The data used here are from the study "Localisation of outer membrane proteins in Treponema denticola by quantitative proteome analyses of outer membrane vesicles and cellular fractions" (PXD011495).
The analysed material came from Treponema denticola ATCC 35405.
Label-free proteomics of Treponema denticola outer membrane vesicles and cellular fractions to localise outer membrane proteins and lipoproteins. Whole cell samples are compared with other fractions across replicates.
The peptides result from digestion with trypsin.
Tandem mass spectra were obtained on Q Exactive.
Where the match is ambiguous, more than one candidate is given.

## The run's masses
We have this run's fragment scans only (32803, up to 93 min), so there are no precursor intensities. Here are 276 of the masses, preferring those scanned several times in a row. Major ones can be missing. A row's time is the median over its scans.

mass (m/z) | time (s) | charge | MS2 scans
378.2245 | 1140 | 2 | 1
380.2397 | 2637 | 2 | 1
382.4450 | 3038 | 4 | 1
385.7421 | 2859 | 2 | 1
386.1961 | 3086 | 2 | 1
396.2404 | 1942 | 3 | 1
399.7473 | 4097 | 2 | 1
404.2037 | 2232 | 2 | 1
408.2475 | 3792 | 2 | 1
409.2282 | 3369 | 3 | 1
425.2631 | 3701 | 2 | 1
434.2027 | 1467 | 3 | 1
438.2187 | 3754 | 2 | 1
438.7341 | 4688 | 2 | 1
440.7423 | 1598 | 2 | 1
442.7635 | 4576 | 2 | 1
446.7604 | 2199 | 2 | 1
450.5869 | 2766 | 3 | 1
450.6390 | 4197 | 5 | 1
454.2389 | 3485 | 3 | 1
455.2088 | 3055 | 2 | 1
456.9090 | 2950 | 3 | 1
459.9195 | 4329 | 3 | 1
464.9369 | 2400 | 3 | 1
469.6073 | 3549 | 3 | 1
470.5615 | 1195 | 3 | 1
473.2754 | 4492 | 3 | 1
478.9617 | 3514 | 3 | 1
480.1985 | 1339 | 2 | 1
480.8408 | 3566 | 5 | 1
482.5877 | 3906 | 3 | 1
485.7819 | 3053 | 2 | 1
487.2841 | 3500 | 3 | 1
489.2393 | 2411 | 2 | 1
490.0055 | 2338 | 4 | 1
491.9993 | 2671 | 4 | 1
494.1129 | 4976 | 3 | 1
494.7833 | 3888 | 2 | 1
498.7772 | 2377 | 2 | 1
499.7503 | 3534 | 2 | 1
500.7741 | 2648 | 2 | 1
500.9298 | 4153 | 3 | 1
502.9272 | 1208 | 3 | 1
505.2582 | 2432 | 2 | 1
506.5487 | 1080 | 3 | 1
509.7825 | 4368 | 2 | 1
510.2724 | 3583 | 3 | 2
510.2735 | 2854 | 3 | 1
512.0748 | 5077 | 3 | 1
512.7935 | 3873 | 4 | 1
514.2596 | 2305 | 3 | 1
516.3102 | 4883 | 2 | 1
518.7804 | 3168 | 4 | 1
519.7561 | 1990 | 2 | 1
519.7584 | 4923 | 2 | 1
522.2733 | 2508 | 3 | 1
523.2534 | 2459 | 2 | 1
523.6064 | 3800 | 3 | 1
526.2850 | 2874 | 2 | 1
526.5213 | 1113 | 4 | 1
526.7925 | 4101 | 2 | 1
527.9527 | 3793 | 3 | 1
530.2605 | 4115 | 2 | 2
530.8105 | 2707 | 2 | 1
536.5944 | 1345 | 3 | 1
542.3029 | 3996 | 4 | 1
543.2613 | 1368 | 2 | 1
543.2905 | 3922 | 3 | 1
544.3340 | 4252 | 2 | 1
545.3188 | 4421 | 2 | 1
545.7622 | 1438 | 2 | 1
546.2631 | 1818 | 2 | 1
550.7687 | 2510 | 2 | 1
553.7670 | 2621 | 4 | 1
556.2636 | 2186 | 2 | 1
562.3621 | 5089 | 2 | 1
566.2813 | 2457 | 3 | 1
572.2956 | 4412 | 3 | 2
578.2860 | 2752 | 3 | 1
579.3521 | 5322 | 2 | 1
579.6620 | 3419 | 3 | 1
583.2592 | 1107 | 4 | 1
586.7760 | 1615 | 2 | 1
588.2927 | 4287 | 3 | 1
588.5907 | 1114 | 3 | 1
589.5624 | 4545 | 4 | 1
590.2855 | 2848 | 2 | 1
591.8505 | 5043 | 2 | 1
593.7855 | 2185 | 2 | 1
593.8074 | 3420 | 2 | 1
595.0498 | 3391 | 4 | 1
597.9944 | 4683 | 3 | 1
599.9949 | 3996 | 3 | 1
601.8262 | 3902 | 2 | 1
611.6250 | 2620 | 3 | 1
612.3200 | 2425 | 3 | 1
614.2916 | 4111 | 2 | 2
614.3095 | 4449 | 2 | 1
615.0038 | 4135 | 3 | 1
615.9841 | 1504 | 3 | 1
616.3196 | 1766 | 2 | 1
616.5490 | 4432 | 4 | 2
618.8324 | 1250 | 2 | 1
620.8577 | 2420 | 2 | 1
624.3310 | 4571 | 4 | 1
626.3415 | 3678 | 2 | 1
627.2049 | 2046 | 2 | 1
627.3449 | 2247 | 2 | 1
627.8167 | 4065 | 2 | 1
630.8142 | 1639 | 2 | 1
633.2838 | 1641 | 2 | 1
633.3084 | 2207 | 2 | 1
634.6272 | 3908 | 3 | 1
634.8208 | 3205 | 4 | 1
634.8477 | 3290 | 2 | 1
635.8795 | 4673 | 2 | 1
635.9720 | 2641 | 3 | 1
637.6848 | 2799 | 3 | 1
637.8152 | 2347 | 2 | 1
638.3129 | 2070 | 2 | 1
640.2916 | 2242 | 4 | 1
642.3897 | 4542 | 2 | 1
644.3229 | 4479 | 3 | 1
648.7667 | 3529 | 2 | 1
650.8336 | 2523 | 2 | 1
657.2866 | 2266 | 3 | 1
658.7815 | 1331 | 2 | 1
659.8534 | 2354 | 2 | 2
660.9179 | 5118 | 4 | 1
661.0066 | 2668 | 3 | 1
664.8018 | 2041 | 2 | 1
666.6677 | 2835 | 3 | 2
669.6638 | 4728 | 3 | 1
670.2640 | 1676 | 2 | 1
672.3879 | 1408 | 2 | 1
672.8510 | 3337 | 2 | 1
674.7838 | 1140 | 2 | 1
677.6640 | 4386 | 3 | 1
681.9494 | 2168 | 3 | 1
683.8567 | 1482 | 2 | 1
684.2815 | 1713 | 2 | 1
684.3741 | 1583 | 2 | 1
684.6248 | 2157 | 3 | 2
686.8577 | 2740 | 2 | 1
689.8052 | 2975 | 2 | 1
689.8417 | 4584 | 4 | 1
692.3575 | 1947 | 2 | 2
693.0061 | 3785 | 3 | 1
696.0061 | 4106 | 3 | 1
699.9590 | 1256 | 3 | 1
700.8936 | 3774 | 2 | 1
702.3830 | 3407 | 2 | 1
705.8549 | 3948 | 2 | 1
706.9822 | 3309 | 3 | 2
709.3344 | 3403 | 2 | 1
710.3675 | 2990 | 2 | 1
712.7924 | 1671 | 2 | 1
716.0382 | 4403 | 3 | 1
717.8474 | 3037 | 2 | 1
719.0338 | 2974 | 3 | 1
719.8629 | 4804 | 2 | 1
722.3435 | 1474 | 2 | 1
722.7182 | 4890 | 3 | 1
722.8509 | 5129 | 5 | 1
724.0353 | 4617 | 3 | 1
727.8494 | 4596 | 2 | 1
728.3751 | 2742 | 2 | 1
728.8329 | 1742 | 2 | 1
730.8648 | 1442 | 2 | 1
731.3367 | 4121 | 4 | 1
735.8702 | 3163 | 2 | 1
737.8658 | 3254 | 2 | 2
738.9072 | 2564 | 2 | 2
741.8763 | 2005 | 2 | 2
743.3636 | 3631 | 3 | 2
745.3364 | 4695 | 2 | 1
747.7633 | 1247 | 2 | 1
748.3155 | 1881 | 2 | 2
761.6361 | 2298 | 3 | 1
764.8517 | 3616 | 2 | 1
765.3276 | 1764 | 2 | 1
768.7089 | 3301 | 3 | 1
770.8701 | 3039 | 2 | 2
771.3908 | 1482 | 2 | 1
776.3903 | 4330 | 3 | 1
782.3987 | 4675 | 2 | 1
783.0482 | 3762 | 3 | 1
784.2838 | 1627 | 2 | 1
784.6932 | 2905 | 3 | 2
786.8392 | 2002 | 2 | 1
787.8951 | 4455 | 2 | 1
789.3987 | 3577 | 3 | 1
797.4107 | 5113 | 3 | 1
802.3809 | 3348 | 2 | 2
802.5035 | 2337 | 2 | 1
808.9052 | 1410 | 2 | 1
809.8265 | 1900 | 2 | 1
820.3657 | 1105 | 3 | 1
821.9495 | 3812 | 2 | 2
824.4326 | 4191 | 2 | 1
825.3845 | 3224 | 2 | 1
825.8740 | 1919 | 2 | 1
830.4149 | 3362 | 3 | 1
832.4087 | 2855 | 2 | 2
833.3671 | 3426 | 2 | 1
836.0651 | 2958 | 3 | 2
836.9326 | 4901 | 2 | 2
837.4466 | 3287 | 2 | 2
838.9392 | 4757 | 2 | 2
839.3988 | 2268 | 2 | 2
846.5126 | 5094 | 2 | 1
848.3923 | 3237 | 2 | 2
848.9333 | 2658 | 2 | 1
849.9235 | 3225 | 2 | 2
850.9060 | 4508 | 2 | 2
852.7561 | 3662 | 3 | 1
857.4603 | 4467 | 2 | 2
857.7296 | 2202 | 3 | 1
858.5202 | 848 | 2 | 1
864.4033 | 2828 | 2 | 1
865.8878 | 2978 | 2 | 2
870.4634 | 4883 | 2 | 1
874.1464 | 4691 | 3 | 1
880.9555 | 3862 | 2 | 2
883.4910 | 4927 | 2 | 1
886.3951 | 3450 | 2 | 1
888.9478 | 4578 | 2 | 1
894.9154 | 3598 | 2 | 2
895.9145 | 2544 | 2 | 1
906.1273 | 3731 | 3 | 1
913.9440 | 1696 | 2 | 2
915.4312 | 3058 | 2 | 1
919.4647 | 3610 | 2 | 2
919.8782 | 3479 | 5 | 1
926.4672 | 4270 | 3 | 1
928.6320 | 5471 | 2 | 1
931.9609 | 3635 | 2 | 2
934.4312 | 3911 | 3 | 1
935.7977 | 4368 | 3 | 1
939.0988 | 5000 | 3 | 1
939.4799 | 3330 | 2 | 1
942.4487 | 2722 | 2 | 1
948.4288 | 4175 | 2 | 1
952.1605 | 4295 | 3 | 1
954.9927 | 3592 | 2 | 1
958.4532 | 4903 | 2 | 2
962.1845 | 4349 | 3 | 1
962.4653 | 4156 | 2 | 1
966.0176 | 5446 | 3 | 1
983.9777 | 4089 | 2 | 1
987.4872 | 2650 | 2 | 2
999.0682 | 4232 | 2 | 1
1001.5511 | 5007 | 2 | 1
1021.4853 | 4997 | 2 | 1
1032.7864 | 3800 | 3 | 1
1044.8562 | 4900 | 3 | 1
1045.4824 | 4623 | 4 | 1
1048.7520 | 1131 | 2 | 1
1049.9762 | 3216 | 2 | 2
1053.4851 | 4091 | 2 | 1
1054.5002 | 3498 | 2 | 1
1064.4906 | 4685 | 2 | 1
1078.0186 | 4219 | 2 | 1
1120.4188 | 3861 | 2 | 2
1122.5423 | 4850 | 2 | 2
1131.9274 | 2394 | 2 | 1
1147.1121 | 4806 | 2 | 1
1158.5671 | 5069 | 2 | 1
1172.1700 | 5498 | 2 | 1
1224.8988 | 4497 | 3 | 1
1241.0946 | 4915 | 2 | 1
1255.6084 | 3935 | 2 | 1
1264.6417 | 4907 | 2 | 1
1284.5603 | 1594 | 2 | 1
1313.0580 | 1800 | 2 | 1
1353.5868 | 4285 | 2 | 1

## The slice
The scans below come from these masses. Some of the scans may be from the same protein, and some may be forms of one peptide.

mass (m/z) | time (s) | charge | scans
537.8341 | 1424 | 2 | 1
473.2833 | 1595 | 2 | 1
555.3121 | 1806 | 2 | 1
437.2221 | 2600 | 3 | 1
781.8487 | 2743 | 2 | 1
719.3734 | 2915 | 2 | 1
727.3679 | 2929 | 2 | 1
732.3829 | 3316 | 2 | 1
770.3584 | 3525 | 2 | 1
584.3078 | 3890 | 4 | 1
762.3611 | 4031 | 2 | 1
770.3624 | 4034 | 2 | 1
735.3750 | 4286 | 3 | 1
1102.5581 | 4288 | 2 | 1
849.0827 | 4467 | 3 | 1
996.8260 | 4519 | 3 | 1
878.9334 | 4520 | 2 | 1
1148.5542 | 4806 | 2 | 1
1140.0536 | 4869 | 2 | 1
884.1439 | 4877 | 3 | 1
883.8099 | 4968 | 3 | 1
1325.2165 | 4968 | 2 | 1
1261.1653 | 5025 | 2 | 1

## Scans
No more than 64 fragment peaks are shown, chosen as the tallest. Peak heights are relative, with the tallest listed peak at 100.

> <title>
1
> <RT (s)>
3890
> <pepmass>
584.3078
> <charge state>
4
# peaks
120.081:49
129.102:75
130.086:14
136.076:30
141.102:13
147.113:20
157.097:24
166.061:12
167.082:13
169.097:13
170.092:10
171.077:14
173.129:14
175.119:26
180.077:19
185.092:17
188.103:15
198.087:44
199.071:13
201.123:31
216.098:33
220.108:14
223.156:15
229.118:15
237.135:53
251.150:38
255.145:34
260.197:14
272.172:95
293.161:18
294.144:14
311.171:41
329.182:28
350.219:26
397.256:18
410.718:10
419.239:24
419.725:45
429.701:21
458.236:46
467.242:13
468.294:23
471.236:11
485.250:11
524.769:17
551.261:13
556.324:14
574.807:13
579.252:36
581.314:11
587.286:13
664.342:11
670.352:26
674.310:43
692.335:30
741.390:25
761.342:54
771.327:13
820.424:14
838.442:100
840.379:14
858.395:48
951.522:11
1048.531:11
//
Candidate sequences:
  KFTAKEDIDLLSIPSSEGEPR picked at isotope +2 [0.99]
Source protein: Lipoprotein (TDE_2390, Q73JM7)
Marked peaks: 175.119 = y(1) +R; 272.172 = y(2) +P; 458.236 = y(4) +GE; 294.144 = y(5)²⁺ +E; 674.310 = y(6) +S; 761.342 = y(7) +S; 858.395 = y(8) +P; 429.701 = y(8)²⁺; 820.424 = b(7); 410.718 = b(7)²⁺; 1048.531 = b(9) +ID; 524.769 = b(9)²⁺; 581.314 = b(10)²⁺ +L; 255.145 = y(2)-NH3; 840.379 = y(8)-H2O; 311.171 = int. AKE-H2O; 329.182 = int. AKE; 120.081 = immonium F

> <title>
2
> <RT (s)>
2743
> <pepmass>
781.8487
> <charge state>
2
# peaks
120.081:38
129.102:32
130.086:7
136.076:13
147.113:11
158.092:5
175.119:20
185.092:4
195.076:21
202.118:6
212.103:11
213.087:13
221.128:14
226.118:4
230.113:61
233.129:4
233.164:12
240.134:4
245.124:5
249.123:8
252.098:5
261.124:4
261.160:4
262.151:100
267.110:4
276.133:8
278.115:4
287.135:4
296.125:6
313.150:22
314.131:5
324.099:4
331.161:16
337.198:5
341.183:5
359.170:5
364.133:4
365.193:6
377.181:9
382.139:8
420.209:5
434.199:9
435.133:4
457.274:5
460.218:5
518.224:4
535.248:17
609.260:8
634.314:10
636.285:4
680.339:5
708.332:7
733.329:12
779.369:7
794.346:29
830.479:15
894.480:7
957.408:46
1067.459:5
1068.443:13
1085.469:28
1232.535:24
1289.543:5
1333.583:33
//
Candidate sequences:
  TQTFQYC[Carbamidomethyl]VTGDSR [0.99]
Source protein: Type II DNA modification methyltransferase M.TdeIII (tdeIIIM, Q73P90)
Marked peaks: 175.119 = y(1) +R; 262.151 = y(2) +S; 377.181 = y(3) +D; 434.199 = y(4) +G; 535.248 = y(5) +T; 634.314 = y(6) +V; 794.346 = y(7) +C[Carbamidomethyl]; 957.408 = y(8) +Y; 1085.469 = y(9) +Q; 1232.535 = y(10) +F; 1333.583 = y(11) +T; 230.113 = b(2) +TQ; 331.161 = b(3) +T; 158.092 = y(1)-NH3; 245.124 = y(2)-NH3; 359.170 = y(3)-H2O; 518.224 = y(5)-NH3; 1067.459 = y(9)-H2O; 1068.443 = y(9)-NH3; 212.103 = b(2)-H2O; 213.087 = b(2)-NH3; 313.150 = b(3)-H2O; 314.131 = b(3)-NH3; 460.218 = b(4)-H2O; 202.118 = a(2); 221.128 = int. TF-CO; 249.123 = int. TF; 276.133 = int. FQ; 324.099 = int. YC[Carbamidomethyl]; 120.081 = immonium F; 136.076 = immonium Y

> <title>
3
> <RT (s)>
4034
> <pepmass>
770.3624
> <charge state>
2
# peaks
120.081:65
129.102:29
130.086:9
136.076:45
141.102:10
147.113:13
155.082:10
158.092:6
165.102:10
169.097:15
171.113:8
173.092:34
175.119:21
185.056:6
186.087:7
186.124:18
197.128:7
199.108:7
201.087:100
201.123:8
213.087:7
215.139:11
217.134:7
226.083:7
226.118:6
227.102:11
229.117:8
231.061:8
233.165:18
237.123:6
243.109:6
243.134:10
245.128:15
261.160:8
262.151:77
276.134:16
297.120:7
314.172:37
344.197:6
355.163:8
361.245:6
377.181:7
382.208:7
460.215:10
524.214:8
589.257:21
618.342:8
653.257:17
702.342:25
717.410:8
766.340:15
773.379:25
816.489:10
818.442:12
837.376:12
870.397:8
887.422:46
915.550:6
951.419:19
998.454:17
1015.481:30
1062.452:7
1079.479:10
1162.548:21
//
Candidate sequences:
  AELFQNAIEM[Oxidation]DSR [0.99]
Source protein: Lipoprotein (TDE_2390, Q73JM7)
Marked peaks: 175.119 = y(1) +R; 262.151 = y(2) +S; 377.181 = y(3) +D; 524.214 = y(4) +M[Oxidation]; 653.257 = y(5) +E; 766.340 = y(6) +I; 837.376 = y(7) +A; 951.419 = y(8) +N; 1079.479 = y(9) +Q; 201.087 = b(2) +AE; 314.172 = b(3) +L; 158.092 = y(1)-NH3; 460.215 = y(4)-CH4SO; 589.257 = y(5)-CH4SO; 702.342 = y(6)-CH4SO; 773.379 = y(7)-CH4SO; 887.422 = y(8)-CH4SO; 1015.481 = y(9)-CH4SO; 1062.452 = y(9)-NH3; 1162.548 = y(10)-CH4SO; 173.092 = a(2); 186.087 = int. NA; 215.139 = int. EL-CO; 233.165 = int. LF-CO; 243.109 = int. QN; 243.134 = int. EL; 261.160 = int. LF; 276.134 = int. FQ; 120.081 = immonium F

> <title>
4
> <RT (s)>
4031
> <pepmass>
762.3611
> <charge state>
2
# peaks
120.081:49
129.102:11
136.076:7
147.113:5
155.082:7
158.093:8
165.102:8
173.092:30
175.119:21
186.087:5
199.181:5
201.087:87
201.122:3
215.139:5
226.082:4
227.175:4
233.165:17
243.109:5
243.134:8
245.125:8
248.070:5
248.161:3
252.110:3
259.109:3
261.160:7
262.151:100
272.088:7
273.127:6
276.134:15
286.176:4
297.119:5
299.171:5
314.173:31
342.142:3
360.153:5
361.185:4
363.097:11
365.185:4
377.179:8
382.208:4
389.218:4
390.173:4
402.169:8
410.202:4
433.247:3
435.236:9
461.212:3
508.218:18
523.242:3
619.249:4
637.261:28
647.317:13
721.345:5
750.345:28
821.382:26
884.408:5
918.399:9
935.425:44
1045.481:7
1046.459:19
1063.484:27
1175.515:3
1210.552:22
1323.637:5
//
Compared with scan 3, the neutral mass is about 16.00 Da lighter. Shared peaks include that scan's b(2), b(3), y(1), y(2) and y(3). Moved by the same mass: that scan's y(4) to 508.218, y(5) to 637.261, y(6) to 750.345, y(7) to 821.382, y(8) to 935.425.
Candidate sequences:
  AELFQNAIEMDSR [0.99]
Source protein: Lipoprotein (TDE_2390, Q73JM7)
Marked peaks: 175.119 = y(1) +R; 262.151 = y(2) +S; 377.179 = y(3) +D; 508.218 = y(4) +M; 637.261 = y(5) +E; 750.345 = y(6) +I; 821.382 = y(7) +A; 935.425 = y(8) +N; 1063.484 = y(9) +Q; 1210.552 = y(10) +F; 1323.637 = y(11) +L; 201.087 = b(2) +AE; 314.173 = b(3) +L; 158.093 = y(1)-NH3; 245.125 = y(2)-NH3; 360.153 = y(3)-NH3; 619.249 = y(5)-H2O; 918.399 = y(8)-NH3; 1045.481 = y(9)-H2O; 1046.459 = y(9)-NH3; 523.242 = y(9)-H2O²⁺; 173.092 = a(2); 286.176 = a(3); 186.087 = int. NA; 215.139 = int. EL-CO; 233.165 = int. LF-CO; 243.109 = int. QN; 243.134 = int. EL; 261.160 = int. LF; 276.134 = int. FQ; 299.171 = int. NAI; 389.218 = int. LFQ; 461.212 = int. FQNA; 120.081 = immonium F

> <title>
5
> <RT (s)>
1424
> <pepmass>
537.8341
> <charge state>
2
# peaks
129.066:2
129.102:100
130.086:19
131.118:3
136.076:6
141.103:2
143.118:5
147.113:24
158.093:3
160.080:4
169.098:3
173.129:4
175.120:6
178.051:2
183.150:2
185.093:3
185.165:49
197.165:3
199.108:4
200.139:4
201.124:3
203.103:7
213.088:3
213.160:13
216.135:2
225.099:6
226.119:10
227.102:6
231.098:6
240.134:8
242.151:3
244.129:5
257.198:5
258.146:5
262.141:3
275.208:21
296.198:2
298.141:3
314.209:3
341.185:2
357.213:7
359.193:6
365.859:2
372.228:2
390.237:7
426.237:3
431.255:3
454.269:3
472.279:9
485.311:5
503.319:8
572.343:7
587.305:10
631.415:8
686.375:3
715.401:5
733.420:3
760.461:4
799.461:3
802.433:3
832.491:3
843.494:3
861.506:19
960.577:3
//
Candidate sequences:
  LVTEKIDKK picked at isotope +1 [0.99]
Source protein: Lipoprotein (TDE_2390, Q73JM7)
Marked peaks: 147.113 = y(1) +K; 275.208 = y(2) +K; 390.237 = y(3) +D; 503.319 = y(4) +I; 631.415 = y(5) +K; 760.461 = y(6) +E; 861.506 = y(7) +T; 431.255 = y(7)²⁺; 960.577 = y(8) +V; 213.160 = b(2) +LV; 314.209 = b(3) +T; 799.461 = b(7); 129.102 = y(1)-H2O; 130.086 = y(1)-NH3; 257.198 = y(2)-H2O; 372.228 = y(3)-H2O; 485.311 = y(4)-H2O; 843.494 = y(7)-H2O; 472.279 = y(8)-NH3²⁺; 296.198 = b(3)-H2O; 185.165 = a(2); 173.129 = int. VT-CO; 201.124 = int. VT; 203.103 = int. TE-CO; 213.088 = int. TE-H2O; 216.135 = int. DK-CO; 231.098 = int. TE; 240.134 = int. EK-H2O; 244.129 = int. DK; 258.146 = int. EK; 341.185 = int. TEK-H2O; 357.213 = int. KID; 359.193 = int. TEK

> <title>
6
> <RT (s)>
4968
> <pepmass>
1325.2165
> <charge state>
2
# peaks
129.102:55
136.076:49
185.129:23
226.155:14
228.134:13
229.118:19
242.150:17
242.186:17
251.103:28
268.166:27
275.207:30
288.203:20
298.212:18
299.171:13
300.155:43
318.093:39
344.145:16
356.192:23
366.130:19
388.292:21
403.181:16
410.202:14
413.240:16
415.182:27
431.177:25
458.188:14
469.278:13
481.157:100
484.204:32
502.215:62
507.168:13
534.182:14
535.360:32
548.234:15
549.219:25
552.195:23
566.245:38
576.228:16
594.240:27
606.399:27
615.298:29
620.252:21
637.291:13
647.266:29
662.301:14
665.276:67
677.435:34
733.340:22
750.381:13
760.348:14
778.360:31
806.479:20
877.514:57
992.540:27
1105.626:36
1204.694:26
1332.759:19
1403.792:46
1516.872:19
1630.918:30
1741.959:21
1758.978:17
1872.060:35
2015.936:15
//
Candidate sequences:
  YSDDIAILQNLAQVLDAEAAFLKK [0.99]
Source protein: Lipoprotein (TDE_2390, Q73JM7)
Marked peaks: 275.207 = y(2) +KK; 388.292 = y(3) +L; 535.360 = y(4) +F; 606.399 = y(5) +A; 677.435 = y(6) +A; 806.479 = y(7) +E; 877.514 = y(8) +A; 992.540 = y(9) +D; 1105.626 = y(10) +L; 1204.694 = y(11) +V; 1332.759 = y(12) +Q; 1403.792 = y(13) +A; 1516.872 = y(14) +L; 1630.918 = y(15) +N; 1758.978 = y(16) +Q; 1872.060 = y(17) +L; 251.103 = b(2) +YS; 366.130 = b(3) +D; 481.157 = b(4) +D; 594.240 = b(5) +I; 665.276 = b(6) +A; 778.360 = b(7) +I; 129.102 = y(1)-H2O; 1741.959 = y(16)-NH3; 576.228 = b(5)-H2O; 647.266 = b(6)-H2O; 760.348 = b(7)-H2O; 566.245 = a(5); 185.129 = int. IA; 228.134 = int. NL; 229.118 = int. DI; 242.150 = int. LQ; 242.186 = int. LK; 298.212 = int. IAI; 299.171 = int. NLA; 300.155 = int. DIA; 318.093 = int. SDD; 344.145 = int. DDI; 356.192 = int. LQN; 413.240 = int. DIAI; 415.182 = int. DDIA; 431.177 = int. SDDI; 469.278 = int. ILQN; 136.076 = immonium Y

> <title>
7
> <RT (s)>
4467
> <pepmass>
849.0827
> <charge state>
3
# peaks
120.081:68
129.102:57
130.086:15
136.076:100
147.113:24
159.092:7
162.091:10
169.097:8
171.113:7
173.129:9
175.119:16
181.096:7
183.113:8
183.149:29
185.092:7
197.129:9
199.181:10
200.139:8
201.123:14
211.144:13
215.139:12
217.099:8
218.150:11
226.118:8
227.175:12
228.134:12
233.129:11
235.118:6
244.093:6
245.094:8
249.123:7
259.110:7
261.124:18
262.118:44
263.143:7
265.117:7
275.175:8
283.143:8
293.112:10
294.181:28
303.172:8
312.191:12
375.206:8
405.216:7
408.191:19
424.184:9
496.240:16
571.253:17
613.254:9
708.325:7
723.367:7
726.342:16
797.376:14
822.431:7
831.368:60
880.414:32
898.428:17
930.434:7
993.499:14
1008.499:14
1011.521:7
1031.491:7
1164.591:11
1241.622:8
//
Candidate sequences:
  ATTHSDLATIYEPITVPYYC[Carbamidomethyl]TK picked at isotope +1 [0.99]
Source protein: Type II DNA modification methyltransferase M.TdeIII (tdeIIIM, Q73P90)
Marked peaks: 147.113 = y(1) +K; 408.191 = y(3) +C[Carbamidomethyl]T; 571.253 = y(4) +Y; 831.368 = y(6) +PY; 930.434 = y(7) +V; 1031.491 = y(8) +T; 1241.622 = y(10) +PI; 613.254 = b(6); 726.342 = b(7) +L; 797.376 = b(8) +A; 898.428 = b(9) +T; 1011.521 = b(10) +I; 129.102 = y(1)-H2O; 130.086 = y(1)-NH3; 708.325 = b(7)-H2O; 880.414 = b(9)-H2O; 993.499 = b(10)-H2O; 294.181 = int. PIT-H2O; 312.191 = int. PIT; 424.184 = int. PYY; 136.076 = immonium Y

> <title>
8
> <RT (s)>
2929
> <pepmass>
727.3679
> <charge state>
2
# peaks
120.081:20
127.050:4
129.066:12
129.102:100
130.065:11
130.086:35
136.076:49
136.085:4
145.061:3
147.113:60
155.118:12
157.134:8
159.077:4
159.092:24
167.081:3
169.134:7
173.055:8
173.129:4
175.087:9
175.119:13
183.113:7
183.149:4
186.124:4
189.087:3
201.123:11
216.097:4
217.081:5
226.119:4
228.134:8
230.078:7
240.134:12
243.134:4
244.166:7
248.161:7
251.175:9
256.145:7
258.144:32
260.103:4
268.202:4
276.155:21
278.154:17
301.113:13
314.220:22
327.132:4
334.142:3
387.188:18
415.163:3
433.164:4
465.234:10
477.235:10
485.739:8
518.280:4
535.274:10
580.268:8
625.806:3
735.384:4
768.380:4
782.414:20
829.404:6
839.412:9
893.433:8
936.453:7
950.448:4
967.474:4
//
Candidate sequences:
  KGW[Oxidation]VQASYLEEK [0.75]
  something unlisted [0.25]
Source protein: Lipoprotein (TDE_2390, Q73JM7), if the peptide is right
Marked peaks: 147.113 = y(1) +K; 276.155 = y(2) +E; 518.280 = y(4) +LE; 768.380 = y(6) +SY; 839.412 = y(7) +A; 967.474 = y(8) +Q; 186.124 = b(2) +KG; 936.453 = b(8); 129.102 = y(1)-H2O; 130.086 = y(1)-NH3; 258.144 = y(2)-H2O; 387.188 = y(3)-H2O; 950.448 = y(8)-NH3; 625.806 = y(10)-H2O²⁺; 136.076 = immonium Y; 159.092 = immonium W

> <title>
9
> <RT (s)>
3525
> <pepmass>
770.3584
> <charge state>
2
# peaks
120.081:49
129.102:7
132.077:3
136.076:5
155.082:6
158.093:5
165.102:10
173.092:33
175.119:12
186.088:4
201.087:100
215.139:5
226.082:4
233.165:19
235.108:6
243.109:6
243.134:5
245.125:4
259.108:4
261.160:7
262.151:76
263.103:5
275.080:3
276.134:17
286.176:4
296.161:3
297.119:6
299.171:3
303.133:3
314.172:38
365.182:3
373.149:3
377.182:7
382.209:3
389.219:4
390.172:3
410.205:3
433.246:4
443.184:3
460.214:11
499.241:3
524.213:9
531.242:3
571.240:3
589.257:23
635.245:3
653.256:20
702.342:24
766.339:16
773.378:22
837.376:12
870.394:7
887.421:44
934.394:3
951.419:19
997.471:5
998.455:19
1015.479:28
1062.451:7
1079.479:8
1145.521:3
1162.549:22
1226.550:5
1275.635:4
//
Same precursor as scan 3, but 8 min earlier. Recurring here: scan 3's y(2), y(3), y(4), y(5), y(6), y(7), y(8) and y(9).
Candidate sequences:
  AELFQNAIEM[Oxidation]DSR [0.99]
Source protein: Lipoprotein (TDE_2390, Q73JM7)
Marked peaks: 175.119 = y(1) +R; 262.151 = y(2) +S; 377.182 = y(3) +D; 524.213 = y(4) +M[Oxidation]; 653.256 = y(5) +E; 766.339 = y(6) +I; 837.376 = y(7) +A; 951.419 = y(8) +N; 1079.479 = y(9) +Q; 1226.550 = y(10) +F; 201.087 = b(2) +AE; 314.172 = b(3) +L; 158.093 = y(1)-NH3; 245.125 = y(2)-NH3; 460.214 = y(4)-CH4SO; 589.257 = y(5)-CH4SO; 635.245 = y(5)-H2O; 702.342 = y(6)-CH4SO; 773.378 = y(7)-CH4SO; 887.421 = y(8)-CH4SO; 934.394 = y(8)-NH3; 1015.479 = y(9)-CH4SO; 1062.451 = y(9)-NH3; 531.242 = y(9)-H2O²⁺; 1162.549 = y(10)-CH4SO; 1275.635 = y(11)-CH4SO; 296.161 = b(3)-H2O; 1145.521 = b(10)-H2O; 173.092 = a(2); 286.176 = a(3); 186.088 = int. NA; 215.139 = int. EL-CO; 233.165 = int. LF-CO; 243.109 = int. QN; 243.134 = int. EL; 261.160 = int. LF; 276.134 = int. FQ; 299.171 = int. NAI; 389.219 = int. LFQ; 390.172 = int. IEM[Oxidation]; 120.081 = immonium F

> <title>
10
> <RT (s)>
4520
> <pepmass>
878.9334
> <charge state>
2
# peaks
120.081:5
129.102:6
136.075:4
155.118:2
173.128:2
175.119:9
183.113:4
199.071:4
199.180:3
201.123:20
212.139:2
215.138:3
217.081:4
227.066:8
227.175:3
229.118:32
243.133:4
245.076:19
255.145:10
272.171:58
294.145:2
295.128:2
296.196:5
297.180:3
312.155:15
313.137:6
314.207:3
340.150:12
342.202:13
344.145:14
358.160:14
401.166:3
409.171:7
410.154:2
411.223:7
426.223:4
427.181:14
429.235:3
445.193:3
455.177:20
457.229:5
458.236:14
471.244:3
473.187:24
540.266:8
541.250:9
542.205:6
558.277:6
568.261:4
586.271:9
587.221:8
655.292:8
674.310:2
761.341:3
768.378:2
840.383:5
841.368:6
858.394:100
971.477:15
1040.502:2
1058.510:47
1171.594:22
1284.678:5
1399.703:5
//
Candidate sequences:
  EDIDLLSIPSSEGEPR [0.99]
Source protein: Lipoprotein (TDE_2390, Q73JM7)
Marked peaks: 175.119 = y(1) +R; 272.171 = y(2) +P; 458.236 = y(4) +GE; 674.310 = y(6) +SE; 761.341 = y(7) +S; 858.394 = y(8) +P; 971.477 = y(9) +I; 1058.510 = y(10) +S; 1171.594 = y(11) +L; 1284.678 = y(12) +L; 1399.703 = y(13) +D; 245.076 = b(2) +ED; 358.160 = b(3) +I; 473.187 = b(4) +D; 586.271 = b(5) +L; 255.145 = y(2)-NH3; 840.383 = y(8)-H2O; 841.368 = y(8)-NH3; 1040.502 = y(10)-H2O; 227.066 = b(2)-H2O; 340.150 = b(3)-H2O; 455.177 = b(4)-H2O; 568.261 = b(5)-H2O; 768.378 = b(7)-H2O; 217.081 = a(2); 445.193 = a(4); 558.277 = a(5); 173.128 = int. LS-CO; 183.113 = int. LS-H2O; 199.180 = int. LL-CO; 201.123 = int. LS; 227.175 = int. LL; 229.118 = int. DI; 296.196 = int. LLS-H2O; 314.207 = int. LLS; 342.202 = int. IDL; 344.145 = int. DID; 401.166 = int. PSSE; 429.235 = int. DLLS; 457.229 = int. DIDL

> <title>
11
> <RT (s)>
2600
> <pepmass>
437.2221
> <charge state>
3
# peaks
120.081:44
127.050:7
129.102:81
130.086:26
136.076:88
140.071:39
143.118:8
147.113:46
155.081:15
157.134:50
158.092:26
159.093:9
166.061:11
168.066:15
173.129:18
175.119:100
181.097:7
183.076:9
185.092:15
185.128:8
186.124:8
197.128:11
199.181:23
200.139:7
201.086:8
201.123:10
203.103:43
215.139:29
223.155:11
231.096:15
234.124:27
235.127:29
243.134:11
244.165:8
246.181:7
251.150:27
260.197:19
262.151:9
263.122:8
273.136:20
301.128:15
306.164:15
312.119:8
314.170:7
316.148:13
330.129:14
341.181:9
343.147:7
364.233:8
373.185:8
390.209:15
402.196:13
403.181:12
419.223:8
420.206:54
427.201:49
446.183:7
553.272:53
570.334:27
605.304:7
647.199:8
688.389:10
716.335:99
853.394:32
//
Candidate sequences:
  TELLHYYQSR [0.99]
Source protein: Type II DNA modification methyltransferase M.TdeIII (tdeIIIM, Q73P90)
Marked peaks: 175.119 = y(1) +R; 262.151 = y(2) +S; 390.209 = y(3) +Q; 553.272 = y(4) +Y; 716.335 = y(5) +Y; 853.394 = y(6) +H; 427.201 = y(6)²⁺; 231.096 = b(2) +TE; 158.092 = y(1)-NH3; 373.185 = y(3)-NH3; 203.103 = a(2); 364.233 = int. LLH; 136.076 = immonium Y

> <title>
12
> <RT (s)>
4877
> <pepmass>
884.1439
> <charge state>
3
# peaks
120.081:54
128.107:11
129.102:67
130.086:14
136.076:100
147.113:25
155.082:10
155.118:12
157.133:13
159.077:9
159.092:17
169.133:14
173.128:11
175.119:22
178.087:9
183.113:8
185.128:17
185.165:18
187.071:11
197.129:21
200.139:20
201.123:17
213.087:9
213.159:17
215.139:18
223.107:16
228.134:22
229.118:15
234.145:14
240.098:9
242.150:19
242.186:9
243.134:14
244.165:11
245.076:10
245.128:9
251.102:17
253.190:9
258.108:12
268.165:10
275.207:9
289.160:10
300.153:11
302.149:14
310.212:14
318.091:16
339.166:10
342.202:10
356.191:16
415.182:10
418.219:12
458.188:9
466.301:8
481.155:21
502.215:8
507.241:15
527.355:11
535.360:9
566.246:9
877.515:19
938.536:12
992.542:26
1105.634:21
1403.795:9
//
Candidate sequences:
  YSDDIAILQNLAQVLDAEAAFLKK picked at isotope +1 [0.90]
Source protein: Lipoprotein (TDE_2390, Q73JM7)
Marked peaks: 147.113 = y(1) +K; 275.207 = y(2) +K; 535.360 = y(4) +FL; 877.515 = y(8); 992.542 = y(9) +D; 1105.634 = y(10) +L; 1403.795 = y(13) +AQV; 251.102 = b(2) +YS; 481.155 = b(4) +DD; 129.102 = y(1)-H2O; 130.086 = y(1)-NH3; 223.107 = a(2); 300.153 = int. DIA; 318.091 = int. SDD; 356.191 = int. LQN; 415.182 = int. DDIA; 120.081 = immonium F; 136.076 = immonium Y

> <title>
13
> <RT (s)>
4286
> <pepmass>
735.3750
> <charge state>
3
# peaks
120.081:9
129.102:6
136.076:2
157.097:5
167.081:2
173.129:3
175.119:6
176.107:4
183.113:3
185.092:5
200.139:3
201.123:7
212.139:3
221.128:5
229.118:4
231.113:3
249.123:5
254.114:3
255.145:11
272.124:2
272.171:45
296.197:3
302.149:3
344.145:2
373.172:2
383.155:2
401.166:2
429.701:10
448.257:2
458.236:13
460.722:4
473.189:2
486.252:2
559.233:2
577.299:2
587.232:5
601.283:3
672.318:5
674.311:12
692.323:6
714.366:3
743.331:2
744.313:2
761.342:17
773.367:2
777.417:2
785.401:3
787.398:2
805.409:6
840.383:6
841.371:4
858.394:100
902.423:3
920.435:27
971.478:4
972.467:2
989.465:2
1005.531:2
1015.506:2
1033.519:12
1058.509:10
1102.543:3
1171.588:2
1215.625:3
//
Compared with scan 10, this peptide measures about 447.25 Da heavier. Shared peaks include scan 10's y(2), y(4), y(6), y(7), y(8), y(9), y(10) and y(11). Moved by the same mass: that scan's b(2) to 692.323 (b(6) here), b(3) to 805.409 (b(7) here), b(4) to 920.435 (b(8) here), b(5) to 1033.519 (b(9) here).
Candidate sequences:
  FTAKEDIDLLSIPSSEGEPR [0.99]
Source protein: Lipoprotein (TDE_2390, Q73JM7)
Marked peaks: 175.119 = y(1) +R; 272.171 = y(2) +P; 458.236 = y(4) +GE; 674.311 = y(6) +SE; 761.342 = y(7) +S; 858.394 = y(8) +P; 429.701 = y(8)²⁺; 971.478 = y(9) +I; 1058.509 = y(10) +S; 1171.588 = y(11) +L; 249.123 = b(2) +FT; 448.257 = b(4) +AK; 577.299 = b(5) +E; 692.323 = b(6) +D; 805.409 = b(7) +I; 920.435 = b(8) +D; 460.722 = b(8)²⁺; 1033.519 = b(9) +L; 1015.506 = b(19)²⁺; 255.145 = y(2)-NH3; 743.331 = y(7)-H2O; 744.313 = y(7)-NH3; 840.383 = y(8)-H2O; 841.371 = y(8)-NH3; 231.113 = b(2)-H2O; 302.149 = b(3)-H2O; 787.398 = b(7)-H2O; 902.423 = b(8)-H2O; 1215.625 = b(11)-H2O; 221.128 = a(2); 777.417 = a(7); 1005.531 = a(9); 157.097 = int. PS-CO; 167.081 = int. PS-H2O; 173.129 = int. LS-CO; 183.113 = int. LS-H2O; 185.092 = int. PS; 200.139 = int. AK; 201.123 = int. LS; 229.118 = int. DI; 254.114 = int. PSS-H2O; 272.124 = int. PSS; 344.145 = int. DID; 373.172 = int. KED; 401.166 = int. PSSE; 473.189 = int. EDID; 486.252 = int. KEDI; 587.232 = int. PSSEGE; 120.081 = immonium F

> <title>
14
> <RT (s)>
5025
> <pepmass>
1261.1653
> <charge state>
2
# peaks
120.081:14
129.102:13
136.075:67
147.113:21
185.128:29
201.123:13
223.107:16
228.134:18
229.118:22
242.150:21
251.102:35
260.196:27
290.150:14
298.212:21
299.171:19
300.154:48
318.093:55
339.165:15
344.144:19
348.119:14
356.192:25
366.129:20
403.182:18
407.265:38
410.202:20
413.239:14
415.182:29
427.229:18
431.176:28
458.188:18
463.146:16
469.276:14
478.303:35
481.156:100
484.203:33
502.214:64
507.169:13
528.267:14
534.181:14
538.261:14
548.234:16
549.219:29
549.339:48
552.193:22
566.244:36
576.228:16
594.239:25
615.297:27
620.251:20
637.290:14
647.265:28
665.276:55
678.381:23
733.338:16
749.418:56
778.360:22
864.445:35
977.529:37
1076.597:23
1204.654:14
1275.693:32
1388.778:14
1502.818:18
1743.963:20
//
Compared with scan 6, this peptide measures about 128.10 Da lighter. Recurring here: scan 6's b(2), b(3), b(4), b(5), b(6) and b(7). Moved by the same mass: that scan's y(3) to 260.196 (y(2) here), y(4) to 407.265 (y(3) here), y(5) to 478.303 (y(4) here), y(6) to 549.339 (y(5) here), y(7) to 678.381 (y(6) here).
Candidate sequences:
  YSDDIAILQNLAQVLDAEAAFLK [0.99]
Source protein: Lipoprotein (TDE_2390, Q73JM7)
Marked peaks: 147.113 = y(1) +K; 260.196 = y(2) +L; 407.265 = y(3) +F; 478.303 = y(4) +A; 549.339 = y(5) +A; 678.381 = y(6) +E; 749.418 = y(7) +A; 864.445 = y(8) +D; 977.529 = y(9) +L; 1076.597 = y(10) +V; 1204.654 = y(11) +Q; 1275.693 = y(12) +A; 1388.778 = y(13) +L; 1502.818 = y(14) +N; 1743.963 = y(16) +LQ; 251.102 = b(2) +YS; 366.129 = b(3) +D; 481.156 = b(4) +D; 594.239 = b(5) +I; 665.276 = b(6) +A; 778.360 = b(7) +I; 129.102 = y(1)-H2O; 348.119 = b(3)-H2O; 463.146 = b(4)-H2O; 576.228 = b(5)-H2O; 647.265 = b(6)-H2O; 223.107 = a(2); 566.244 = a(5); 185.128 = int. IA; 201.123 = int. DI-CO; 228.134 = int. NL; 229.118 = int. DI; 242.150 = int. LQ; 290.150 = int. AAF; 298.212 = int. IAI; 299.171 = int. NLA; 300.154 = int. DIA; 318.093 = int. SDD; 344.144 = int. DDI; 356.192 = int. LQN; 413.239 = int. DIAI; 415.182 = int. DDIA; 427.229 = int. QNLA; 431.176 = int. SDDI; 469.276 = int. ILQN; 120.081 = immonium F; 136.075 = immonium Y

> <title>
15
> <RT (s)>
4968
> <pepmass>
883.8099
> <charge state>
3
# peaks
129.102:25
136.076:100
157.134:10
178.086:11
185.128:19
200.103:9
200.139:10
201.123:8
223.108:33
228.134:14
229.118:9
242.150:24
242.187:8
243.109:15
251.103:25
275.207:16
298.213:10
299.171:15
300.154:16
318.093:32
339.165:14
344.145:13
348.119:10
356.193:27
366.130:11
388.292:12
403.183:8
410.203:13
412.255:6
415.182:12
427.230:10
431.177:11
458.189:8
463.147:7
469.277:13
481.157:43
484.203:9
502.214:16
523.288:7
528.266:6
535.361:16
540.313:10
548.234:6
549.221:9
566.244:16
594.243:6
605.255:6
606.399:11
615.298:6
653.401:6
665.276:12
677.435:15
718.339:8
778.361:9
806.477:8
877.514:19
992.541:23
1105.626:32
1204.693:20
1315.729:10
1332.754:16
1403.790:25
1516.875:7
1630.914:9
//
Same neutral mass as scan 6, in a different charge state and at about the same time. The peaks in common include that scan's y(8), y(9), y(10), y(11), y(12), y(13), y(14) and y(15).
Candidate sequences:
  YSDDIAILQNLAQVLDAEAAFLKK [0.99]
Source protein: Lipoprotein (TDE_2390, Q73JM7)
Marked peaks: 275.207 = y(2) +KK; 388.292 = y(3) +L; 535.361 = y(4) +F; 606.399 = y(5) +A; 677.435 = y(6) +A; 806.477 = y(7) +E; 877.514 = y(8) +A; 992.541 = y(9) +D; 1105.626 = y(10) +L; 1204.693 = y(11) +V; 1332.754 = y(12) +Q; 1403.790 = y(13) +A; 1516.875 = y(14) +L; 1630.914 = y(15) +N; 251.103 = b(2) +YS; 366.130 = b(3) +D; 481.157 = b(4) +D; 594.243 = b(5) +I; 665.276 = b(6) +A; 778.361 = b(7) +I; 129.102 = y(1)-H2O; 1315.729 = y(12)-NH3; 348.119 = b(3)-H2O; 463.147 = b(4)-H2O; 223.108 = a(2); 566.244 = a(5); 157.134 = int. IA-CO; 185.128 = int. IA; 200.103 = int. AQ; 200.139 = int. NL-CO; 201.123 = int. DI-CO; 228.134 = int. NL; 229.118 = int. DI; 242.150 = int. LQ; 242.187 = int. LK; 243.109 = int. QN; 298.213 = int. IAI; 299.171 = int. NLA; 300.154 = int. DIA; 318.093 = int. SDD; 344.145 = int. DDI; 356.193 = int. LQN; 412.255 = int. LAQV; 415.182 = int. DDIA; 427.230 = int. QNLA; 431.177 = int. SDDI; 469.277 = int. ILQN; 136.076 = immonium Y

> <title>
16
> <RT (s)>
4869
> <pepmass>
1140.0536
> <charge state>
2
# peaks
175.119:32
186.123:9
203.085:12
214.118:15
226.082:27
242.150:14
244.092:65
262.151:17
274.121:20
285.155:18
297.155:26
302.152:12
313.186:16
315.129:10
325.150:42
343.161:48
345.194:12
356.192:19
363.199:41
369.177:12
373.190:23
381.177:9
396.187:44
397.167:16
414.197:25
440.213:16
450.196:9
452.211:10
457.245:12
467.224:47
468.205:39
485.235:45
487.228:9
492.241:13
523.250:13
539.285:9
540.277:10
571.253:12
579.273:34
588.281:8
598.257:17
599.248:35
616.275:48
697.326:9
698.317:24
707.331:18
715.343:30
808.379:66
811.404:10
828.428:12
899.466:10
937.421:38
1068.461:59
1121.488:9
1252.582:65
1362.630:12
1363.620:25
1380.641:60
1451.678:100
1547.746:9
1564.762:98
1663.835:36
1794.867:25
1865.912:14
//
Candidate sequences:
  ENVAAMVLAQIAMETQSETSR [0.99]
Source protein: Lipoprotein (TDE_2390, Q73JM7)
Marked peaks: 175.119 = y(1) +R; 262.151 = y(2) +S; 363.199 = y(3) +T; 492.241 = y(4) +E; 579.273 = y(5) +S; 707.331 = y(6) +Q; 808.379 = y(7) +T; 937.421 = y(8) +E; 1068.461 = y(9) +M; 1252.582 = y(11) +IA; 1380.641 = y(12) +Q; 1451.678 = y(13) +A; 1564.762 = y(14) +L; 1663.835 = y(15) +V; 1794.867 = y(16) +M; 1865.912 = y(17) +A; 244.092 = b(2) +EN; 343.161 = b(3) +V; 414.197 = b(4) +A; 485.235 = b(5) +A; 616.275 = b(6) +M; 715.343 = b(7) +V; 828.428 = b(8) +L; 899.466 = b(9) +A; 1121.488 = y(10)-H2O; 1362.630 = y(12)-H2O; 1363.620 = y(12)-NH3; 1547.746 = y(14)-NH3; 226.082 = b(2)-H2O; 325.150 = b(3)-H2O; 396.187 = b(4)-H2O; 397.167 = b(4)-NH3; 467.224 = b(5)-H2O; 468.205 = b(5)-NH3; 599.248 = b(6)-NH3; 697.326 = b(7)-H2O; 698.317 = b(7)-NH3; 811.404 = b(8)-NH3; 588.281 = a(6); 186.123 = int. NV-CO; 203.085 = int. AM; 214.118 = int. NV; 242.150 = int. QI; 274.121 = int. AAM; 285.155 = int. NVA; 302.152 = int. AMV; 313.186 = int. LAQ; 356.192 = int. NVAA; 373.190 = int. VAAM

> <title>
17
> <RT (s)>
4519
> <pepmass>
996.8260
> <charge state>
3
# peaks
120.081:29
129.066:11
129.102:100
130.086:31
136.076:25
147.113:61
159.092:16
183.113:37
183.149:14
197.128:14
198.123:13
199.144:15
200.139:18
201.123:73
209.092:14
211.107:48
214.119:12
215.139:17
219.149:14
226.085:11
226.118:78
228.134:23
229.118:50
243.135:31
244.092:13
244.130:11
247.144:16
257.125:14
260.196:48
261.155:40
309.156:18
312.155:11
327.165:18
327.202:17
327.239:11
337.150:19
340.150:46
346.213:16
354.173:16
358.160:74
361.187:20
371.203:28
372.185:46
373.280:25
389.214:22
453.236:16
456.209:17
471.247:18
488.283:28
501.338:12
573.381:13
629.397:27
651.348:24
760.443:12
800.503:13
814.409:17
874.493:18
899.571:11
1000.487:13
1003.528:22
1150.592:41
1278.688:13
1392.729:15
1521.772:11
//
Candidate sequences:
  KVVFVNIVGGNDDSSPQTEWYYVQNK picked at isotope +2 [0.90]
Source protein: Lipoprotein (TDE_2390, Q73JM7)
Marked peaks: 147.113 = y(1) +K; 261.155 = y(2) +N; 389.214 = y(3) +Q; 488.283 = y(4) +V; 651.348 = y(5) +Y; 814.409 = y(6) +Y; 1000.487 = y(7) +W; 327.239 = b(3) +KVV; 573.381 = b(5) +FV; 800.503 = b(7) +NI; 899.571 = b(8) +V; 129.102 = y(1)-H2O; 130.086 = y(1)-NH3; 244.130 = y(2)-NH3; 371.203 = y(3)-H2O; 372.185 = y(3)-NH3; 214.119 = int. VGG; 309.156 = int. PQT-H2O; 327.165 = int. PQT; 327.202 = int. VNI; 346.213 = int. VVF; 361.187 = int. FVN; 456.209 = int. PQTE; 120.081 = immonium F; 136.076 = immonium Y; 159.092 = immonium W

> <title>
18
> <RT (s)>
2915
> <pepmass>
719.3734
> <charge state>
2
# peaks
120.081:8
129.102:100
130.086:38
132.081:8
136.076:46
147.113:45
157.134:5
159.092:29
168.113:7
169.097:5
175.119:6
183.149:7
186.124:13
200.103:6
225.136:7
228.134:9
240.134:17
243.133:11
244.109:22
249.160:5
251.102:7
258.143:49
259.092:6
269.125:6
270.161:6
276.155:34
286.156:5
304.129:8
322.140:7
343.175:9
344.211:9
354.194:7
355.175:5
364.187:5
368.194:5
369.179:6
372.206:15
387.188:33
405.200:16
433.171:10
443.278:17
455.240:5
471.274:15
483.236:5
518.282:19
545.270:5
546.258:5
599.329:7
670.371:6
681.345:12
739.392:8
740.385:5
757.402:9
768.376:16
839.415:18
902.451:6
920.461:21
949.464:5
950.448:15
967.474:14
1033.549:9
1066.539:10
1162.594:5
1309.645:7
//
Candidate sequences:
  KGWVQASYLEEK [0.99]
Source protein: Lipoprotein (TDE_2390, Q73JM7)
Marked peaks: 147.113 = y(1) +K; 276.155 = y(2) +E; 405.200 = y(3) +E; 518.282 = y(4) +L; 681.345 = y(5) +Y; 768.376 = y(6) +S; 839.415 = y(7) +A; 967.474 = y(8) +Q; 1066.539 = y(9) +V; 1309.645 = y(11) +GW; 186.124 = b(2) +KG; 372.206 = b(3) +W; 471.274 = b(4) +V; 599.329 = b(5) +Q; 670.371 = b(6) +A; 757.402 = b(7) +S; 920.461 = b(8) +Y; 1033.549 = b(9) +L; 1162.594 = b(10) +E; 129.102 = y(1)-H2O; 130.086 = y(1)-NH3; 258.143 = y(2)-H2O; 387.188 = y(3)-H2O; 949.464 = y(8)-H2O; 950.448 = y(8)-NH3; 168.113 = b(2)-H2O; 169.097 = b(2)-NH3; 354.194 = b(3)-H2O; 355.175 = b(3)-NH3; 739.392 = b(7)-H2O; 902.451 = b(8)-H2O; 344.211 = a(3); 443.278 = a(4); 200.103 = int. QA; 228.134 = int. VQ; 243.133 = int. LE; 244.109 = int. GW; 251.102 = int. SY; 259.092 = int. EE; 286.156 = int. WV; 304.129 = int. ASY-H2O; 322.140 = int. ASY; 343.175 = int. GWV; 364.187 = int. SYL; 136.076 = immonium Y; 159.092 = immonium W

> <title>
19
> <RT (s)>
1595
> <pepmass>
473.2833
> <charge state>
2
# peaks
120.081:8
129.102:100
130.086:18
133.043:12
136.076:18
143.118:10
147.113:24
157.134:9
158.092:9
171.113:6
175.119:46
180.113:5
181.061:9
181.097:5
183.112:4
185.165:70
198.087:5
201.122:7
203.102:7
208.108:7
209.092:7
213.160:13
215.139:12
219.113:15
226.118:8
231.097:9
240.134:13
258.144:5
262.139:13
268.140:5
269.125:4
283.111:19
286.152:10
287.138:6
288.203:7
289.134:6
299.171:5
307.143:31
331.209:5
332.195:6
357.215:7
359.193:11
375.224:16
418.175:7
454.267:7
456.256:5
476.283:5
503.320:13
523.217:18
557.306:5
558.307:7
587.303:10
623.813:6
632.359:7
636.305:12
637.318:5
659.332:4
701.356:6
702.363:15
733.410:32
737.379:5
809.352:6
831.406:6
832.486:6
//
Candidate sequences:
  LVTEKIDK [0.99]
Source protein: Lipoprotein (TDE_2390, Q73JM7)
Marked peaks: 147.113 = y(1) +K; 262.139 = y(2) +D; 375.224 = y(3) +I; 503.320 = y(4) +K; 632.359 = y(5) +E; 733.410 = y(6) +T; 832.486 = y(7) +V; 213.160 = b(2) +LV; 129.102 = y(1)-H2O; 130.086 = y(1)-NH3; 357.215 = y(3)-H2O; 185.165 = a(2); 359.193 = int. TEK

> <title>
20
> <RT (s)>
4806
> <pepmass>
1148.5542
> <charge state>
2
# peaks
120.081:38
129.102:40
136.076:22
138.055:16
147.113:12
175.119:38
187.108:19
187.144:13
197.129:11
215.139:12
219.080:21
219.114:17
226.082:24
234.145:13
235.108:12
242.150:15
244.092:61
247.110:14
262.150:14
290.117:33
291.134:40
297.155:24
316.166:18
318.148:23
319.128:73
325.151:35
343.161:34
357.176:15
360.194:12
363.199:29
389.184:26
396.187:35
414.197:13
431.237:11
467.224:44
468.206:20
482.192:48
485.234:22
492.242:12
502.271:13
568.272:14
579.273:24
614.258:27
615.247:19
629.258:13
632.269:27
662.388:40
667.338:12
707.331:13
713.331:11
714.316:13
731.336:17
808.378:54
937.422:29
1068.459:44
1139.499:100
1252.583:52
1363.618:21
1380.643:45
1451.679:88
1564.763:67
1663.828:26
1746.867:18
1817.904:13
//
Candidate sequences:
  ENVAAM[Oxidation]VLAQIAMETQSETSR picked at isotope +1 [0.99]
Source protein: Lipoprotein (TDE_2390, Q73JM7)
Marked peaks: 175.119 = y(1) +R; 262.150 = y(2) +S; 363.199 = y(3) +T; 492.242 = y(4) +E; 579.273 = y(5) +S; 707.331 = y(6) +Q; 808.378 = y(7) +T; 937.422 = y(8) +E; 1068.459 = y(9) +M; 1139.499 = y(10) +A; 1252.583 = y(11) +I; 1380.643 = y(12) +Q; 1451.679 = y(13) +A; 1564.763 = y(14) +L; 1663.828 = y(15) +V; 244.092 = b(2) +EN; 343.161 = b(3) +V; 414.197 = b(4) +A; 485.234 = b(5) +A; 632.269 = b(6) +M[Oxidation]; 731.336 = b(7) +V; 1363.618 = y(12)-NH3; 1746.867 = y(16)-CH4SO; 1817.904 = y(17)-CH4SO; 226.082 = b(2)-H2O; 325.151 = b(3)-H2O; 396.187 = b(4)-H2O; 467.224 = b(5)-H2O; 468.206 = b(5)-NH3; 568.272 = b(6)-CH4SO; 614.258 = b(6)-H2O; 615.247 = b(6)-NH3; 667.338 = b(7)-CH4SO; 713.331 = b(7)-H2O; 714.316 = b(7)-NH3; 219.080 = int. AM[Oxidation]; 219.114 = int. M[Oxidation]V-CO; 242.150 = int. QI; 247.110 = int. M[Oxidation]V; 290.117 = int. AAM[Oxidation]; 318.148 = int. AM[Oxidation]V; 360.194 = int. M[Oxidation]VL; 389.184 = int. VAAM[Oxidation]

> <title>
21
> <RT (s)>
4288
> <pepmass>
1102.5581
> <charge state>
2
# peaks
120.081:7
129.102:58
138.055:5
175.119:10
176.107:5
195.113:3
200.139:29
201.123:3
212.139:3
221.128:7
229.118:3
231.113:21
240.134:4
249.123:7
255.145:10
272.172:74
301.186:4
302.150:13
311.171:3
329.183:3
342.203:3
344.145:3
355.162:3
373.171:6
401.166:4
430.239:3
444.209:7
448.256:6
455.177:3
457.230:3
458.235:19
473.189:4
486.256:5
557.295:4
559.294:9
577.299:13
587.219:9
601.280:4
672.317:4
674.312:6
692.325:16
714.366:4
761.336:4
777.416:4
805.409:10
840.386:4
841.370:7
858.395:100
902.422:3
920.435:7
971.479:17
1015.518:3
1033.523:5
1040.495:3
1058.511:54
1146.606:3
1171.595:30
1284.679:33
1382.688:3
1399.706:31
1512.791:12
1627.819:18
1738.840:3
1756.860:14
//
The same neutral mass as scan 13, in a different charge state and at about the same time. The peaks in common include scan 13's y(2), y(4), y(6), y(7), y(8), y(9), y(10) and y(11).
Candidate sequences:
  FTAKEDIDLLSIPSSEGEPR [0.99]
Source protein: Lipoprotein (TDE_2390, Q73JM7)
Marked peaks: 175.119 = y(1) +R; 272.172 = y(2) +P; 458.235 = y(4) +GE; 674.312 = y(6) +SE; 761.336 = y(7) +S; 858.395 = y(8) +P; 971.479 = y(9) +I; 1058.511 = y(10) +S; 1171.595 = y(11) +L; 1284.679 = y(12) +L; 1399.706 = y(13) +D; 1512.791 = y(14) +I; 1627.819 = y(15) +D; 1756.860 = y(16) +E; 249.123 = b(2) +FT; 448.256 = b(4) +AK; 577.299 = b(5) +E; 692.325 = b(6) +D; 805.409 = b(7) +I; 920.435 = b(8) +D; 1033.523 = b(9) +L; 1146.606 = b(10) +L; 255.145 = y(2)-NH3; 840.386 = y(8)-H2O; 841.370 = y(8)-NH3; 1040.495 = y(10)-H2O; 1382.688 = y(13)-NH3; 1738.840 = y(16)-H2O; 231.113 = b(2)-H2O; 302.150 = b(3)-H2O; 902.422 = b(8)-H2O; 221.128 = a(2); 777.416 = a(7); 200.139 = int. AK; 201.123 = int. LS; 229.118 = int. DI; 301.186 = int. TAK; 311.171 = int. AKE-H2O; 329.183 = int. AKE; 342.203 = int. IDL; 344.145 = int. DID; 355.162 = int. KED-H2O; 373.171 = int. KED; 401.166 = int. PSSE; 444.209 = int. AKED; 457.230 = int. DIDL; 473.189 = int. EDID; 486.256 = int. KEDI; 120.081 = immonium F

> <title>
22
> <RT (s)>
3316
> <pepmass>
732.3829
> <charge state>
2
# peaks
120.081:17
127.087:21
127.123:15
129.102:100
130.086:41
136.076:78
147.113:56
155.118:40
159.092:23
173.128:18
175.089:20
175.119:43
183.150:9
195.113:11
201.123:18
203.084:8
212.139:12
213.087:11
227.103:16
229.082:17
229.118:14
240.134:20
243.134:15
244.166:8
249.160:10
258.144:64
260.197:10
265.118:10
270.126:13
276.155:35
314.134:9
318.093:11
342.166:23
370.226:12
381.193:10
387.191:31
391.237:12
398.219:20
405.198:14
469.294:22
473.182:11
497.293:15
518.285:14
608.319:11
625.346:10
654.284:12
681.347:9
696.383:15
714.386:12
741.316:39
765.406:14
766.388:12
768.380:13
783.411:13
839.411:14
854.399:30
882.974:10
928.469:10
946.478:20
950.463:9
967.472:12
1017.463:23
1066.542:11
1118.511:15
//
Compared with scan 18, this peptide measures about 26.02 Da heavier. Shared peaks include scan 18's y(2), y(3), y(4), y(5), y(6), y(7), y(8) and y(9). Shifted by that mass: that scan's b(2) to 212.139, b(3) to 398.219, b(5) to 625.346, b(6) to 696.383, b(7) to 783.411.
Candidate sequences:
  [Delta:H(2)C(2)]-KGWVQASYLEEK [0.90]
Source protein: Lipoprotein (TDE_2390, Q73JM7)
Marked peaks: 147.113 = y(1) +K; 276.155 = y(2) +E; 405.198 = y(3) +E; 518.285 = y(4) +L; 681.347 = y(5) +Y; 768.380 = y(6) +S; 839.411 = y(7) +A; 967.472 = y(8) +Q; 1066.542 = y(9) +V; 155.118 = b(1) +[Delta:H(2)C(2)]-K; 212.139 = b(2) +G; 398.219 = b(3) +W; 625.346 = b(5) +VQ; 696.383 = b(6) +A; 783.411 = b(7) +S; 946.478 = b(8) +Y; 129.102 = y(1)-H2O; 130.086 = y(1)-NH3; 258.144 = y(2)-H2O; 387.191 = y(3)-H2O; 195.113 = b(2)-NH3; 381.193 = b(3)-NH3; 608.319 = b(5)-NH3; 765.406 = b(7)-H2O; 766.388 = b(7)-NH3; 928.469 = b(8)-H2O; 127.123 = a(1); 370.226 = a(3); 243.134 = int. LE; 136.076 = immonium Y; 159.092 = immonium W

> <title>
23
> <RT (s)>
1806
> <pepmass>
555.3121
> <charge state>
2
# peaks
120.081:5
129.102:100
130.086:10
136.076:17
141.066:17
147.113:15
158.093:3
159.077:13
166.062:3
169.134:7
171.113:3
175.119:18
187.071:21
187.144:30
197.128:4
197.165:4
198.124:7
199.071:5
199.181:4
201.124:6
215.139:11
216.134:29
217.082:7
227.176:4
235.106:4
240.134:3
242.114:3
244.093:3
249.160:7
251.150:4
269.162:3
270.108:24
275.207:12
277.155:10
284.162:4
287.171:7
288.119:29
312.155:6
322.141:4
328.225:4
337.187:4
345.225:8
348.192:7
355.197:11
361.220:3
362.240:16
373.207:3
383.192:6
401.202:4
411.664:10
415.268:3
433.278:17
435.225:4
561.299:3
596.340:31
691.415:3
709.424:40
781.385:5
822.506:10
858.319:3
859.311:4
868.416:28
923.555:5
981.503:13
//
Candidate sequences:
  ADTILYASKK [0.99]
Source protein: Lipoprotein (TDE_2390, Q73JM7)
Marked peaks: 147.113 = y(1) +K; 275.207 = y(2) +K; 362.240 = y(3) +S; 433.278 = y(4) +A; 596.340 = y(5) +Y; 709.424 = y(6) +L; 822.506 = y(7) +I; 923.555 = y(8) +T; 187.071 = b(2) +AD; 288.119 = b(3) +T; 401.202 = b(4) +I; 129.102 = y(1)-H2O; 130.086 = y(1)-NH3; 415.268 = y(4)-H2O; 691.415 = y(6)-H2O; 270.108 = b(3)-H2O; 383.192 = b(4)-H2O; 159.077 = a(2); 373.207 = a(4); 269.162 = int. ASK-H2O; 287.171 = int. ASK; 322.141 = int. YAS; 328.225 = int. TIL; 348.192 = int. LYA; 435.225 = int. LYAS; 136.076 = immonium Y
Another precursor seems to contribute: KLSGYAESVR (2+), giving 175.119 = y(1); 361.220 = y(3); 561.299 = y(5); 781.385 = y(7); 868.416 = y(8); 981.503 = y(9)

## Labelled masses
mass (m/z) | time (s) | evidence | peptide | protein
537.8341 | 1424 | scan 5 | LVTEKIDKK picked at isotope +1 | Lipoprotein (Q73JM7)
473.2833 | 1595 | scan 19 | LVTEKIDK | Lipoprotein (Q73JM7)
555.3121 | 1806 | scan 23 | ADTILYASKK | Lipoprotein (Q73JM7)
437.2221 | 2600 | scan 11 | TELLHYYQSR | tdeIIIM
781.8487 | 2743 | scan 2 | TQTFQYC[Carbamidomethyl]VTGDSR | tdeIIIM
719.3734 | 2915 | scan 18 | KGWVQASYLEEK | Lipoprotein (Q73JM7)
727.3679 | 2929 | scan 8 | KGW[Oxidation]VQASYLEEK (uncertain) | Lipoprotein (Q73JM7), if the peptide is right
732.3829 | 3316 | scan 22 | [Delta:H(2)C(2)]-KGWVQASYLEEK | Lipoprotein (Q73JM7)
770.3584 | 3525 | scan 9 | AELFQNAIEM[Oxidation]DSR | Lipoprotein (Q73JM7)
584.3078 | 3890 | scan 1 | KFTAKEDIDLLSIPSSEGEPR picked at isotope +2 | Lipoprotein (Q73JM7)
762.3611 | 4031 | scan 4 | AELFQNAIEMDSR | Lipoprotein (Q73JM7)
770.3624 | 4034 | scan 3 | AELFQNAIEM[Oxidation]DSR | Lipoprotein (Q73JM7)
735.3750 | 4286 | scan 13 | FTAKEDIDLLSIPSSEGEPR | Lipoprotein (Q73JM7)
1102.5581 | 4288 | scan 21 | FTAKEDIDLLSIPSSEGEPR | Lipoprotein (Q73JM7)
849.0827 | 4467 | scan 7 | ATTHSDLATIYEPITVPYYC[Carbamidomethyl]TK picked at isotope +1 | tdeIIIM
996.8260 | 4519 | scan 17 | KVVFVNIVGGNDDSSPQTEWYYVQNK picked at isotope +2 | Lipoprotein (Q73JM7)
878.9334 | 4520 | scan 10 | EDIDLLSIPSSEGEPR | Lipoprotein (Q73JM7)
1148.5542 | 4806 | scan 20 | ENVAAM[Oxidation]VLAQIAMETQSETSR picked at isotope +1 | Lipoprotein (Q73JM7)
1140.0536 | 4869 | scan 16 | ENVAAMVLAQIAMETQSETSR | Lipoprotein (Q73JM7)
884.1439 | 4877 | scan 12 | YSDDIAILQNLAQVLDAEAAFLKK picked at isotope +1 | Lipoprotein (Q73JM7)
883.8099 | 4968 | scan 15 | YSDDIAILQNLAQVLDAEAAFLKK | Lipoprotein (Q73JM7)
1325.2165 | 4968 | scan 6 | YSDDIAILQNLAQVLDAEAAFLKK | Lipoprotein (Q73JM7)
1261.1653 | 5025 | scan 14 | YSDDIAILQNLAQVLDAEAAFLK | Lipoprotein (Q73JM7)

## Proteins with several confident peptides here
- Scans 1, 3, 4, 5, 6, 9, 10, 12, 13, 14, 15, 16, 17, 18, 19, 20, 21, 22 and 23: 12 peptides of Lipoprotein (TDE_2390, Q73JM7). These scans cover residues 206-292, 299-333 and 336-347 of its 347 residues. Scan 8 may belong here too.
- Scans 2, 7 and 11: 3 peptides of Type II DNA modification methyltransferase M.TdeIII (tdeIIIM, Q73P90). These scans cover residues 60-69, 321-342 and 376-388 of its 535 residues.